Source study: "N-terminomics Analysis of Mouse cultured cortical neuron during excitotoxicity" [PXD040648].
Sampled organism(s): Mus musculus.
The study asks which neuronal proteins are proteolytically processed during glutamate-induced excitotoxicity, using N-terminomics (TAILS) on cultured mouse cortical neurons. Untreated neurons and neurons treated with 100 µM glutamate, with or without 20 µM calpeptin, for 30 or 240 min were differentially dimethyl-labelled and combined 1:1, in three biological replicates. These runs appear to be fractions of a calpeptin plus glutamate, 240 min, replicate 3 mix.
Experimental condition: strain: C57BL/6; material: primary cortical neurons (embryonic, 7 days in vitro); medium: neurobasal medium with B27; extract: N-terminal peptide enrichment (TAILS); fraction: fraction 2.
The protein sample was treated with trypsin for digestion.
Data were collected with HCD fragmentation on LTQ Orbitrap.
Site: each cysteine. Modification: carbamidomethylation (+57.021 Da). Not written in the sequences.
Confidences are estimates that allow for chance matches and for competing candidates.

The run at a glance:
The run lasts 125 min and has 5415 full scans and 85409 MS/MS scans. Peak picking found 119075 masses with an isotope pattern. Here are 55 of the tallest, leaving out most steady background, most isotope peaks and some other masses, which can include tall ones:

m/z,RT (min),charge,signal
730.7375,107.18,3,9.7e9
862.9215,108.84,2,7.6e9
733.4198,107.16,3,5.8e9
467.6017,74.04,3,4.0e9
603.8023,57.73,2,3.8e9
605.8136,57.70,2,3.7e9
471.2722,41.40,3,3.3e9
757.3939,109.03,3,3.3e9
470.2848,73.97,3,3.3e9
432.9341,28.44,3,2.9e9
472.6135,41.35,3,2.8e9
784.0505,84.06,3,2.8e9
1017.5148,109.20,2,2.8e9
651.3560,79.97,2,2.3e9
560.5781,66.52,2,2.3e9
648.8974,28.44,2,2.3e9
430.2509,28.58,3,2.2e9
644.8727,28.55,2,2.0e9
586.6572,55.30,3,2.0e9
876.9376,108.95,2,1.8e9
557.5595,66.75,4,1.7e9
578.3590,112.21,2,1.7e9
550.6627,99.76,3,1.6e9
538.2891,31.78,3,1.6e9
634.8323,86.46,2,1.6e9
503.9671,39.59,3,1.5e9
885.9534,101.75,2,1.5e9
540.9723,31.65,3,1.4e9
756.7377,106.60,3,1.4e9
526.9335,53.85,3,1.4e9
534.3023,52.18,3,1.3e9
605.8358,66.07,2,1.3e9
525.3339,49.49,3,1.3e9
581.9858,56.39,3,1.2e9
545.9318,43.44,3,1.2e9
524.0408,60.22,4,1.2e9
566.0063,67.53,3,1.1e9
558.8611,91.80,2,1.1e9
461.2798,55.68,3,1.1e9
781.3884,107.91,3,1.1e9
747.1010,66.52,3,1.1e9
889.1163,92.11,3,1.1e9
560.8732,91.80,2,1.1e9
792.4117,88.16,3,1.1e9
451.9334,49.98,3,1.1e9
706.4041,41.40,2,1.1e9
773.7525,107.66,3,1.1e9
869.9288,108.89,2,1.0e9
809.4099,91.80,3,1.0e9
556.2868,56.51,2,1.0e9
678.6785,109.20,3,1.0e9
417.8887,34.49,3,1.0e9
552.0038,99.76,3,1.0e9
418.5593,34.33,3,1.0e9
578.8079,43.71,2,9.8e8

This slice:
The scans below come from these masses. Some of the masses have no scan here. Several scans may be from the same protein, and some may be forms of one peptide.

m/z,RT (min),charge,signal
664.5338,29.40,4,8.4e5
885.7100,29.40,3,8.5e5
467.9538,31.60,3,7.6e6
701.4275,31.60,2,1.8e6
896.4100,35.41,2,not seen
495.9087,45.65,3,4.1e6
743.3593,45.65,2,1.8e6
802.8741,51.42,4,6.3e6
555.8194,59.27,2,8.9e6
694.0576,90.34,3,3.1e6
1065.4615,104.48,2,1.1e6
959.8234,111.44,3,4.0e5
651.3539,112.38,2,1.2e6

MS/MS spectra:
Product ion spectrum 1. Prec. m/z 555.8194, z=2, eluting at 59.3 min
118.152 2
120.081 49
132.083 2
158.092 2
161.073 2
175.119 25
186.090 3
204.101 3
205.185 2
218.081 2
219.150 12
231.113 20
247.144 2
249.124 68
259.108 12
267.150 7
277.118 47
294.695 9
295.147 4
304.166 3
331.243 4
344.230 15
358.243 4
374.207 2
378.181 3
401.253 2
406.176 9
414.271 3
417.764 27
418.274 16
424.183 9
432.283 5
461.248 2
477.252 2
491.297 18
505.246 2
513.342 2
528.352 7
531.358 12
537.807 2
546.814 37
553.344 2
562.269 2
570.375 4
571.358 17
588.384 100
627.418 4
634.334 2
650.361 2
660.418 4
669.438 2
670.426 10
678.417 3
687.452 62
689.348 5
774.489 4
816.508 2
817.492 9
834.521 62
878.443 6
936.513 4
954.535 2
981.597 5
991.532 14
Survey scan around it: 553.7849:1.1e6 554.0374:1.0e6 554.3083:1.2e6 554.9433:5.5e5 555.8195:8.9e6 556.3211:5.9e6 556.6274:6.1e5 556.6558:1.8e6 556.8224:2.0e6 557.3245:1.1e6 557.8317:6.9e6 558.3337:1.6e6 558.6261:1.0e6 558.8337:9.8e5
Interpreted peaks:
m/z 175.119: y1
m/z 331.243: y2
m/z 418.274: y3
m/z 531.358: y4
m/z 588.384: y5
m/z 294.695: y5^2
m/z 687.452: y6
m/z 344.230: y6^2
m/z 834.521: y7
m/z 417.764: y7^2
m/z 981.597: y8
m/z 491.297: y8^2
m/z 277.118: b2
m/z 424.183: b3
m/z 936.513: b8
m/z 158.092: y1-17
m/z 401.253: y3-17
m/z 570.375: y5-18
m/z 571.358: y5-17
m/z 669.438: y6-18
m/z 670.426: y6-17
m/z 816.508: y7-18
m/z 817.492: y7-17
m/z 259.108: b2-18
m/z 406.176: b3-18
m/z 505.246: b4-18
m/z 562.269: b5-18
m/z 249.124: a2
m/z 546.814: precursor-18^2
m/z 219.150: FV-28 internal
m/z 247.144: FV internal
m/z 267.150: FF-28 internal
m/z 295.147: FF internal
m/z 304.166: FVG internal
m/z 414.271: GLSK[Dimethyl] internal
m/z 120.081: imm F
Candidate peptides:
- EFFVGLSK[Dimethyl]R (prob. 0.90)
Protein: N(G),N(G)-dimethylarginine dimethylaminohydrolase 1 (Ddah1, Q9CWS0)

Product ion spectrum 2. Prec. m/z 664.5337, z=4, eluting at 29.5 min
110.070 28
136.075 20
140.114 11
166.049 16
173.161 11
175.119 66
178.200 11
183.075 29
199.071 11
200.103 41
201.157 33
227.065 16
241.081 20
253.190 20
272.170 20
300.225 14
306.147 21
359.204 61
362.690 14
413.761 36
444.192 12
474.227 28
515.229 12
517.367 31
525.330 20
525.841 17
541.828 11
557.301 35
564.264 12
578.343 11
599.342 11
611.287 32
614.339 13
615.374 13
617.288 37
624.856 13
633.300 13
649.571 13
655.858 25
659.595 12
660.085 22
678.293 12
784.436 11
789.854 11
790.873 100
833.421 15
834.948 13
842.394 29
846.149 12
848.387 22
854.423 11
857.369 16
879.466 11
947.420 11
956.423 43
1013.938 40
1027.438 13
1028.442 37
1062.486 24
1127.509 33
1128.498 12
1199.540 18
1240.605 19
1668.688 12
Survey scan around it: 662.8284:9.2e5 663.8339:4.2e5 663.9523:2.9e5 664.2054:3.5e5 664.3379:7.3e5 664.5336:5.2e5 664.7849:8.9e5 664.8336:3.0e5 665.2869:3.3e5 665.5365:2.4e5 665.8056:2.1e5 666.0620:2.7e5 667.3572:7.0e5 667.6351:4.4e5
Interpreted peaks:
m/z 175.119: y1
m/z 272.170: y2
m/z 359.204: y3
m/z 474.227: y4
m/z 611.287: y5
m/z 306.147: y5^2
m/z 362.690: y6^2
m/z 790.873: y15^2
m/z 848.387: y16^2
m/z 956.423: y18^2
m/z 1013.938: y19^2
m/z 200.103: b2
m/z 947.420: y18-18^2
m/z 183.075: b2-17
m/z 110.070: imm H
Candidate peptides:
- AQEDGQDSEDGPRGGSSEELHDSPR (prob. 0.90)
Protein: Hepatoma-derived growth factor-related protein 2 (Hdgfl2, Q3UMU9)

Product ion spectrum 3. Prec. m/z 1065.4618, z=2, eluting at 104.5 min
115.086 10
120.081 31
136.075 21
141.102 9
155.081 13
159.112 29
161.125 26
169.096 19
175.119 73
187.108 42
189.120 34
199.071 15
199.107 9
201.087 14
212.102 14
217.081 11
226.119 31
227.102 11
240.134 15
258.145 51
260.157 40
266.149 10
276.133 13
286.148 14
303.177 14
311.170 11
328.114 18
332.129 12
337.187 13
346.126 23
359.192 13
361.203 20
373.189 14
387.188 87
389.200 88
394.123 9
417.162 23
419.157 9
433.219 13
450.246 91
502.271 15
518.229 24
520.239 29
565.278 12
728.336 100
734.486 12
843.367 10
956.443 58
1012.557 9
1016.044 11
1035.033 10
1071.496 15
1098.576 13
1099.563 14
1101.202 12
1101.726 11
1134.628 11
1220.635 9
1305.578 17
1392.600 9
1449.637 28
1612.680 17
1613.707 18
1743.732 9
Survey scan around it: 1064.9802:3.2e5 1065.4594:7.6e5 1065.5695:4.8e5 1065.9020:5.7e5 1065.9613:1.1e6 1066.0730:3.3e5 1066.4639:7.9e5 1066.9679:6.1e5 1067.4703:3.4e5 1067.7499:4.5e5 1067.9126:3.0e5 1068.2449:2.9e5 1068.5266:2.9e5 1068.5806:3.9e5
Interpreted peaks:
m/z 175.119: y1
m/z 303.177: y2
m/z 450.246: y3
m/z 565.278: y4
m/z 728.336: y5
m/z 843.367: y6
m/z 956.443: y7
m/z 1305.578: y10
m/z 1392.600: y11
m/z 1449.637: y12
m/z 1612.680: y13
m/z 1743.732: y14
m/z 187.108: b2
m/z 258.145: b3
m/z 387.188: b4
m/z 518.229: b5
m/z 286.148: y2-17
m/z 433.219: y3-17
m/z 169.096: b2-18
m/z 240.134: b3-18
m/z 159.112: a2
m/z 359.192: a4
m/z 201.087: AE internal
m/z 276.133: FQ internal
m/z 332.129: AEM internal
m/z 394.123: DYD internal
m/z 120.081: imm F
m/z 136.075: imm Y
Candidate peptides:
- [Dimethyl]-SAAEMYGSSFDLDYDFQR (prob. 0.90)
Protein: Isoform C1 of Heterogeneous nuclear ribonucleoproteins C1/C2 (Hnrnpc, Q9Z204-2)

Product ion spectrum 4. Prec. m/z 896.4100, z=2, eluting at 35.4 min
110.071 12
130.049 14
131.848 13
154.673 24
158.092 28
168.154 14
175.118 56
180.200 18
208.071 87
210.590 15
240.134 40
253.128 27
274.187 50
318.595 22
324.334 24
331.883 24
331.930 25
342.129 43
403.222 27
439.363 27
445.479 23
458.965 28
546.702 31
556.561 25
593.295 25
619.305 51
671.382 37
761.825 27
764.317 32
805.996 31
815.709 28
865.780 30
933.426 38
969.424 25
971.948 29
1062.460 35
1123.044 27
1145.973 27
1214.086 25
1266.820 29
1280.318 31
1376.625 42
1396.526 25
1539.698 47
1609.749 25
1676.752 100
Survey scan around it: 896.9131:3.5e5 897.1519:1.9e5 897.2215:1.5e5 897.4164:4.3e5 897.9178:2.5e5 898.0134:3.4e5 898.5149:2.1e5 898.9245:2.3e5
Interpreted peaks:
m/z 175.118: y1
m/z 274.187: y2
m/z 403.222: y3
m/z 619.305: y5
m/z 933.426: y8
m/z 1062.460: y9
m/z 1376.625: y12
m/z 1539.698: y13
m/z 1676.752: y14
m/z 253.128: b2
m/z 158.092: y1-17
m/z 761.825: y13-17^2
m/z 110.071: imm H
Candidate peptides:
- [Dimethyl]-SHYSNIEANESEEVR (prob. 0.90)
Protein: Calpain small subunit 1 (Capns1, O88456)

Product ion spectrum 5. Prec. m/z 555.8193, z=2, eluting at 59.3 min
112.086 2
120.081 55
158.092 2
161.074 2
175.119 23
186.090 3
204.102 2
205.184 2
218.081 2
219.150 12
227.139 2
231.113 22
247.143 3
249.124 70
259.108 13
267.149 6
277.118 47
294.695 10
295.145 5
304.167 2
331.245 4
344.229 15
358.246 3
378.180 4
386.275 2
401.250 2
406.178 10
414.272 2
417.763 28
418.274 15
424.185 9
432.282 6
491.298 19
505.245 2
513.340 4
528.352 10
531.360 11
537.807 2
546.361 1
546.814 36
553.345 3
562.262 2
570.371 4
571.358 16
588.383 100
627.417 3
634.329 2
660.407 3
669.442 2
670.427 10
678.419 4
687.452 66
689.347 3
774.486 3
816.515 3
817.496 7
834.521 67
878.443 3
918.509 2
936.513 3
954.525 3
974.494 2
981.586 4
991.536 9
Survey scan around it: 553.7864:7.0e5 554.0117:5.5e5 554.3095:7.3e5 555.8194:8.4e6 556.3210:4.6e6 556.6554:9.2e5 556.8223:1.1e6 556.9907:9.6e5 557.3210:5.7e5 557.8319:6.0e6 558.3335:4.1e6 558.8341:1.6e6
The same precursor as scan 1 and at about the same time. The peaks in common include that scan's y5, y5^2, y6, y6^2, y7, y7^2, y8 and y8^2.
Interpreted peaks:
m/z 175.119: y1
m/z 331.245: y2
m/z 418.274: y3
m/z 531.360: y4
m/z 588.383: y5
m/z 294.695: y5^2
m/z 687.452: y6
m/z 344.229: y6^2
m/z 834.521: y7
m/z 417.763: y7^2
m/z 981.586: y8
m/z 491.298: y8^2
m/z 277.118: b2
m/z 424.185: b3
m/z 936.513: b8
m/z 158.092: y1-17
m/z 401.250: y3-17
m/z 570.371: y5-18
m/z 571.358: y5-17
m/z 669.442: y6-18
m/z 670.427: y6-17
m/z 816.515: y7-18
m/z 817.496: y7-17
m/z 259.108: b2-18
m/z 406.178: b3-18
m/z 505.245: b4-18
m/z 562.262: b5-18
m/z 918.509: b8-18
m/z 249.124: a2
m/z 546.814: precursor-18^2
m/z 219.150: FV-28 internal
m/z 247.143: FV internal
m/z 267.149: FF-28 internal
m/z 295.145: FF internal
m/z 304.167: FVG internal
m/z 414.272: GLSK[Dimethyl] internal
m/z 112.086: imm R-17
m/z 120.081: imm F
Candidate peptides:
- EFFVGLSK[Dimethyl]R (prob. 0.90)
Protein: N(G),N(G)-dimethylarginine dimethylaminohydrolase 1 (Ddah1, Q9CWS0)

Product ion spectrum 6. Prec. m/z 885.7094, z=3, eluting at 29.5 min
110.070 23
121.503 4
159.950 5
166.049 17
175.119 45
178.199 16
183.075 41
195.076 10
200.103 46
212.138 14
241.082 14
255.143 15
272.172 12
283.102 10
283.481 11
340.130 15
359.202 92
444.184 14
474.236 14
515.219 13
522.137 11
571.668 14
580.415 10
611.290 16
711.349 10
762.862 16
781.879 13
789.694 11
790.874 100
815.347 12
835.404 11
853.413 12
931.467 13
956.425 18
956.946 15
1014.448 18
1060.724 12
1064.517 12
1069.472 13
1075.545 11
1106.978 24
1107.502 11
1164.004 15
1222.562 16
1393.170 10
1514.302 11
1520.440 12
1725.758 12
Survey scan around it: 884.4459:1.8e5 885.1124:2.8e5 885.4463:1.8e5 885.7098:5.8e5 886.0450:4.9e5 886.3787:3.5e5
The same neutral mass as scan 2, in a different charge state and at about the same time. Shared peaks include scan 2's b2, y1, y2, y3, y4, y5, y15^2 and y18^2.
Interpreted peaks:
m/z 175.119: y1
m/z 272.172: y2
m/z 359.202: y3
m/z 474.236: y4
m/z 611.290: y5
m/z 853.413: y7
m/z 790.874: y15^2
m/z 956.425: y18^2
m/z 1164.004: y22^2
m/z 200.103: b2
m/z 255.143: y2-17
m/z 835.404: y7-18
m/z 781.879: y15-18^2
m/z 183.075: b2-17
m/z 110.070: imm H
Candidate peptides:
- AQEDGQDSEDGPRGGSSEELHDSPR (prob. 0.90)
Protein: Hepatoma-derived growth factor-related protein 2 (Hdgfl2, Q3UMU9)

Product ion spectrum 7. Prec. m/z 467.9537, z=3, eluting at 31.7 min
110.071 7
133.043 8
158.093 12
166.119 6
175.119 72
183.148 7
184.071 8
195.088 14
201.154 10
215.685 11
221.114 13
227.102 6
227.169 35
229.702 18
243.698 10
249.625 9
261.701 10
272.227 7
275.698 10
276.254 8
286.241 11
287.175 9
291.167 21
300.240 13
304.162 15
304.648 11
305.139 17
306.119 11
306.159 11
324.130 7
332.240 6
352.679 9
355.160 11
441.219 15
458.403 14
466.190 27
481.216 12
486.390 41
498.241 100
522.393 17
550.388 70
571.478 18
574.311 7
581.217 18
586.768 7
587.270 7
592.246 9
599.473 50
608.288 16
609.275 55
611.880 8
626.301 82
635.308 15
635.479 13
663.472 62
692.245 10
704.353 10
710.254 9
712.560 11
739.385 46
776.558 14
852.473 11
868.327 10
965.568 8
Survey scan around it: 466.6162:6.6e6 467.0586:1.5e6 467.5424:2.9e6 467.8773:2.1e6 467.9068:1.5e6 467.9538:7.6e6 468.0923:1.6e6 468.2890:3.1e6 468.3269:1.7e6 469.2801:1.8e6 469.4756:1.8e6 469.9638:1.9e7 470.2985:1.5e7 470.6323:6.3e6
Interpreted peaks:
m/z 175.119: y1
m/z 304.162: y2
m/z 441.219: y3
m/z 221.114: y3^2
m/z 498.241: y4
m/z 249.625: y4^2
m/z 626.301: y5
m/z 739.385: y6
m/z 852.473: y7
m/z 611.880: y10^2
m/z 550.388: b4
m/z 275.698: b4^2
m/z 663.472: b5
m/z 332.240: b5^2
m/z 776.558: b6
m/z 158.093: y1-17
m/z 481.216: y4-17
m/z 608.288: y5-18
m/z 609.275: y5-17
m/z 304.648: y5-18^2
m/z 305.139: y5-17^2
m/z 276.254: b2-64
m/z 486.390: b4-64
m/z 599.473: b5-64
m/z 712.560: b6-64
m/z 522.393: a4
m/z 635.479: a5
m/z 195.088: GH internal
m/z 306.119: GHE-18 internal
m/z 324.130: GHE internal
m/z 110.071: imm H
Candidate peptides:
- [Dimethyl:2H(4)]-M[Oxidation]K[Dimethyl:2H(4)]PILLQGHER (prob. 0.90)
Protein: Eukaryotic translation initiation factor 3 subunit I (Eif3i, Q9QZD9)

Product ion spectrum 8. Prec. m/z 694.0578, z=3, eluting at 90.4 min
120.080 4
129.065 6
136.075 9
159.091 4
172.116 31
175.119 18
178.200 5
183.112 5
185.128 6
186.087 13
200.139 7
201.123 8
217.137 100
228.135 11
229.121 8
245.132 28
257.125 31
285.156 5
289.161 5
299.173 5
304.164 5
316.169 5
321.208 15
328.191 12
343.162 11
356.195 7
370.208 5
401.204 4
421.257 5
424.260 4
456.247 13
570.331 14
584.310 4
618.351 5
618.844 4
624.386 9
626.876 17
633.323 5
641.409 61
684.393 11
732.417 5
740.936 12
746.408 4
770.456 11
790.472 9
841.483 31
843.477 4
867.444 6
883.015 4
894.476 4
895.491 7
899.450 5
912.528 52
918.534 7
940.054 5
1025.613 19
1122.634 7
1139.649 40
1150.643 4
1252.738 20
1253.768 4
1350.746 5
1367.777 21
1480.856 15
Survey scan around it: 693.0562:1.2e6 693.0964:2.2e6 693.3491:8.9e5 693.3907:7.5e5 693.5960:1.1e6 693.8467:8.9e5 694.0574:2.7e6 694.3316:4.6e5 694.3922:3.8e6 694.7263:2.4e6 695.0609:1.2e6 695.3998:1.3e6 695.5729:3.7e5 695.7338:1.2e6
Interpreted peaks:
m/z 175.119: y1
m/z 289.161: y2
m/z 641.409: y5
m/z 321.208: y5^2
m/z 770.456: y6
m/z 841.483: y7
m/z 421.257: y7^2
m/z 912.528: y8
m/z 1025.613: y9
m/z 1139.649: y10
m/z 570.331: y10^2
m/z 1252.738: y11
m/z 626.876: y11^2
m/z 1367.777: y12
m/z 684.393: y12^2
m/z 1480.856: y13
m/z 740.936: y13^2
m/z 790.472: y14^2
m/z 883.015: y16^2
m/z 918.534: y17^2
m/z 245.132: b2
m/z 316.169: b3
m/z 624.386: y5-17
m/z 895.491: y8-17
m/z 1122.634: y10-17
m/z 618.351: y11-17^2
m/z 1350.746: y12-17
m/z 732.417: y13-17^2
m/z 1150.643: b11-18
m/z 217.137: a2
m/z 129.065: AG internal
m/z 185.128: IA internal
m/z 186.087: GQ internal
m/z 200.139: QV-28 internal
m/z 201.123: LD-28 internal
m/z 228.135: QV internal
m/z 229.121: LD internal
m/z 257.125: AGQ internal
m/z 285.156: GQV internal
m/z 299.173: NLA internal
m/z 343.162: DIN internal
m/z 356.195: AGQV internal
m/z 370.208: IAGQ internal
m/z 456.247: QVLD internal
Candidate peptides:
- MIAGQVLDINLAAEPK[Dimethyl]VNR (prob. 0.85)
Protein: Isoform C1 of Heterogeneous nuclear ribonucleoproteins C1/C2 (Hnrnpc, Q9Z204-2) (or a close relative)

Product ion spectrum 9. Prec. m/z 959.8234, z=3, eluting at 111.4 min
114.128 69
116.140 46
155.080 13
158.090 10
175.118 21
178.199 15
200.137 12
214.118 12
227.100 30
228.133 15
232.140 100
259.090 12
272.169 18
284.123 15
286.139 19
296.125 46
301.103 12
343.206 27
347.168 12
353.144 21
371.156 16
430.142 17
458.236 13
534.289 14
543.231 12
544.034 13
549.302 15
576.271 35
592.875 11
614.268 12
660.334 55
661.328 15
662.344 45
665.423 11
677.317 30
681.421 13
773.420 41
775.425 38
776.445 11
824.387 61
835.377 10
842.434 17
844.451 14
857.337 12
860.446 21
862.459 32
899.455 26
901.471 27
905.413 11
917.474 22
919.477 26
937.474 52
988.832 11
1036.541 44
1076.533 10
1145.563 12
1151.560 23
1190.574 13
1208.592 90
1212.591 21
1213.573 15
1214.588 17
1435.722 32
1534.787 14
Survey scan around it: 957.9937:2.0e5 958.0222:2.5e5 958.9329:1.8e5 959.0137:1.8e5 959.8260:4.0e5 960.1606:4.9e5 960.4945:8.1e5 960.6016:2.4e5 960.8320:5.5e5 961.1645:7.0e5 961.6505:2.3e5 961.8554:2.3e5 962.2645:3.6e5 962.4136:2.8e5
Interpreted peaks:
m/z 175.118: y1
m/z 232.140: y2
m/z 347.168: y3
m/z 576.271: y6
m/z 677.317: y7
m/z 824.387: y8
m/z 937.474: y9
m/z 1036.541: y10
m/z 1151.560: y11
m/z 1208.592: y12
m/z 1435.722: y14
m/z 1534.787: y15
m/z 660.334: b5
m/z 773.420: b6
m/z 860.446: b7
m/z 917.474: b8
m/z 158.090: y1-17
m/z 1190.574: y12-18
m/z 842.434: b7-18
m/z 899.455: b8-18
m/z 1212.591: b11-18
m/z 1213.573: b11-17
m/z 114.128: a1
m/z 155.080: GP internal
m/z 200.137: NI-28 internal
m/z 214.118: VN internal
m/z 227.100: PE internal
m/z 228.133: NI internal
m/z 284.123: GPE internal
m/z 286.139: IGD internal
m/z 371.156: SGPE internal
Candidate peptides:
- [Dimethyl]-LFENQLSGPESIVNIGDVLFTGTADGR (prob. 0.90)
Protein: Adipocyte plasma membrane-associated protein (Apmap, Q9D7N9)

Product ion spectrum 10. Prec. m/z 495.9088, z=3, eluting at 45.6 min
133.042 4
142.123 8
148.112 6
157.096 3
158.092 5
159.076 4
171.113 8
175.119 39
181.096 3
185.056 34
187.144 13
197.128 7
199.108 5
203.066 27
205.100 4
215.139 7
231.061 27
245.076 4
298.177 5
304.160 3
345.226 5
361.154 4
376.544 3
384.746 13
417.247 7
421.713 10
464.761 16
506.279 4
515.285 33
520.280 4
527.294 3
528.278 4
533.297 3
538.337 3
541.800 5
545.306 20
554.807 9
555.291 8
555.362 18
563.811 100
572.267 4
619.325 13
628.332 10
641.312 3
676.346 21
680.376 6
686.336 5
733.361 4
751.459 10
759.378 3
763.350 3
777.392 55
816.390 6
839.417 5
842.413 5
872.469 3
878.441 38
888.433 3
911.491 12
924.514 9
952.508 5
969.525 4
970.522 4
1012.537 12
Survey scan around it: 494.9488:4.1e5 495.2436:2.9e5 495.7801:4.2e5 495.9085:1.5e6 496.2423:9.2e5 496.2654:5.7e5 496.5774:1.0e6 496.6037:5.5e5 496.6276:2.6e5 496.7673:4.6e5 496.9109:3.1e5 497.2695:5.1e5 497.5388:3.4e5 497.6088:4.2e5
Interpreted peaks:
m/z 175.119: y1
m/z 345.226: y3
m/z 555.362: y5
m/z 384.746: y7^2
m/z 464.761: y8^2
m/z 515.285: y9^2
m/z 563.811: y10^2
m/z 628.332: y11^2
m/z 231.061: b2
m/z 158.092: y1-17
m/z 538.337: y5-17
m/z 751.459: y7-17
m/z 911.491: y8-17
m/z 1012.537: y9-17
m/z 506.279: y9-18^2
m/z 554.807: y10-18^2
m/z 619.325: y11-18^2
m/z 203.066: a2
m/z 171.113: LG internal
m/z 181.096: PT-18 internal
m/z 199.108: PT internal
m/z 245.076: DE internal
m/z 133.042: imm C(cam)
Candidate peptides:
- DDEPTCGRPLGIR (prob. 0.99)
Protein: Adipocyte plasma membrane-associated protein (Apmap, Q9D7N9)

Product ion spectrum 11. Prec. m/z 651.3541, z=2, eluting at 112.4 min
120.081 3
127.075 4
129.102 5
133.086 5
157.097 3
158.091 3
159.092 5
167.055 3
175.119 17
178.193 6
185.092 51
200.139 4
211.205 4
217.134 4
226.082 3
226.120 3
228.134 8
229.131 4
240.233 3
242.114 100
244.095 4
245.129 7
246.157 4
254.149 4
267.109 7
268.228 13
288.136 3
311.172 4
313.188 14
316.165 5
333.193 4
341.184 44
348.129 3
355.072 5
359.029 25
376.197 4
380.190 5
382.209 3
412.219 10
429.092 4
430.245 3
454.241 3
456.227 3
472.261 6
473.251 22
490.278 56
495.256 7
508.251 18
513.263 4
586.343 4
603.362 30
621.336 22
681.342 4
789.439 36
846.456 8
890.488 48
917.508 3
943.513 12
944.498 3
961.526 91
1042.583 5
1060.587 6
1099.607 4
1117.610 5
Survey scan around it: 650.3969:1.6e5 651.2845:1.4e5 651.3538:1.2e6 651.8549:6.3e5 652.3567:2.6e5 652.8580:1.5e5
Interpreted peaks:
m/z 175.119: y1
m/z 246.157: y2
m/z 490.278: y4
m/z 603.362: y5
m/z 789.439: y6
m/z 890.488: y7
m/z 961.526: y8
m/z 1060.587: y9
m/z 1117.610: y10
m/z 185.092: b2
m/z 242.114: b3
m/z 341.184: b4
m/z 412.219: b5
m/z 513.263: b6
m/z 158.091: y1-17
m/z 229.131: y2-17
m/z 376.197: y3-17
m/z 473.251: y4-17
m/z 943.513: y8-18
m/z 944.498: y8-17
m/z 472.261: y8-18^2
m/z 1042.583: y9-18
m/z 1099.607: y10-18
m/z 495.256: b6-18
m/z 681.342: b7-18
m/z 157.097: a2
m/z 313.188: a4
m/z 217.134: PF-28 internal
m/z 228.134: AGV internal
m/z 245.129: PF internal
m/z 288.136: TW internal
m/z 316.165: PFA internal
m/z 120.081: imm F
m/z 159.092: imm W
Candidate peptides:
- [Acetyl]-AAGVATWLPFAR (prob. 0.99)
Protein: A-type voltage-gated potassium channel KCND1 (Kcnd1, Q03719)

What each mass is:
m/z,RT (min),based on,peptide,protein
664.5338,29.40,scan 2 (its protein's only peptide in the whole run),AQEDGQDSEDGPRGGSSEELHDSPR,Hdgfl2 (rests on one peptide)
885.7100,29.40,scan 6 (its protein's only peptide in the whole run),AQEDGQDSEDGPRGGSSEELHDSPR,Hdgfl2 (rests on one peptide)
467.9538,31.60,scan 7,[Dimethyl:2H(4)]-M[Oxidation]K[Dimethyl:2H(4)]PILLQGHER,Eif3i
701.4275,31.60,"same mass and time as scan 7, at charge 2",[Dimethyl:2H(4)]-M[Oxidation]K[Dimethyl:2H(4)]PILLQGHER,Eif3i
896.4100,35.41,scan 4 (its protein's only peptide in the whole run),[Dimethyl]-SHYSNIEANESEEVR,Capns1 (rests on one peptide)
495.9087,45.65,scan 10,DDEPTCGRPLGIR,Apmap
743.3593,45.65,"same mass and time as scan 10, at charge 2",DDEPTCGRPLGIR,Apmap
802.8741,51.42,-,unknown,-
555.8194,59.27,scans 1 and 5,EFFVGLSK[Dimethyl]R,Ddah1
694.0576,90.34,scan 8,MIAGQVLDINLAAEPK[Dimethyl]VNR,Hnrnpc (or a close relative)
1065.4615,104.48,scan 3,[Dimethyl]-SAAEMYGSSFDLDYDFQR,Hnrnpc
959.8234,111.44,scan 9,[Dimethyl]-LFENQLSGPESIVNIGDVLFTGTADGR,Apmap
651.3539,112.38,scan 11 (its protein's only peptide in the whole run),[Acetyl]-AAGVATWLPFAR,Kcnd1 (rests on one peptide)

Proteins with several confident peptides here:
- Scans 3 and 8: 2 peptides of Isoform C1 of Heterogeneous nuclear ribonucleoproteins C1/C2 (Hnrnpc, Q9Z204-2). These scans cover residues 74-92 and 100-117 of its 300 residues. 1 of the peptides could also come from a close relative.
- Scans 9 and 10: 2 peptides of Adipocyte plasma membrane-associated protein (Apmap, Q9D7N9). These scans cover residues 93-119 and 143-155 of its 415 residues.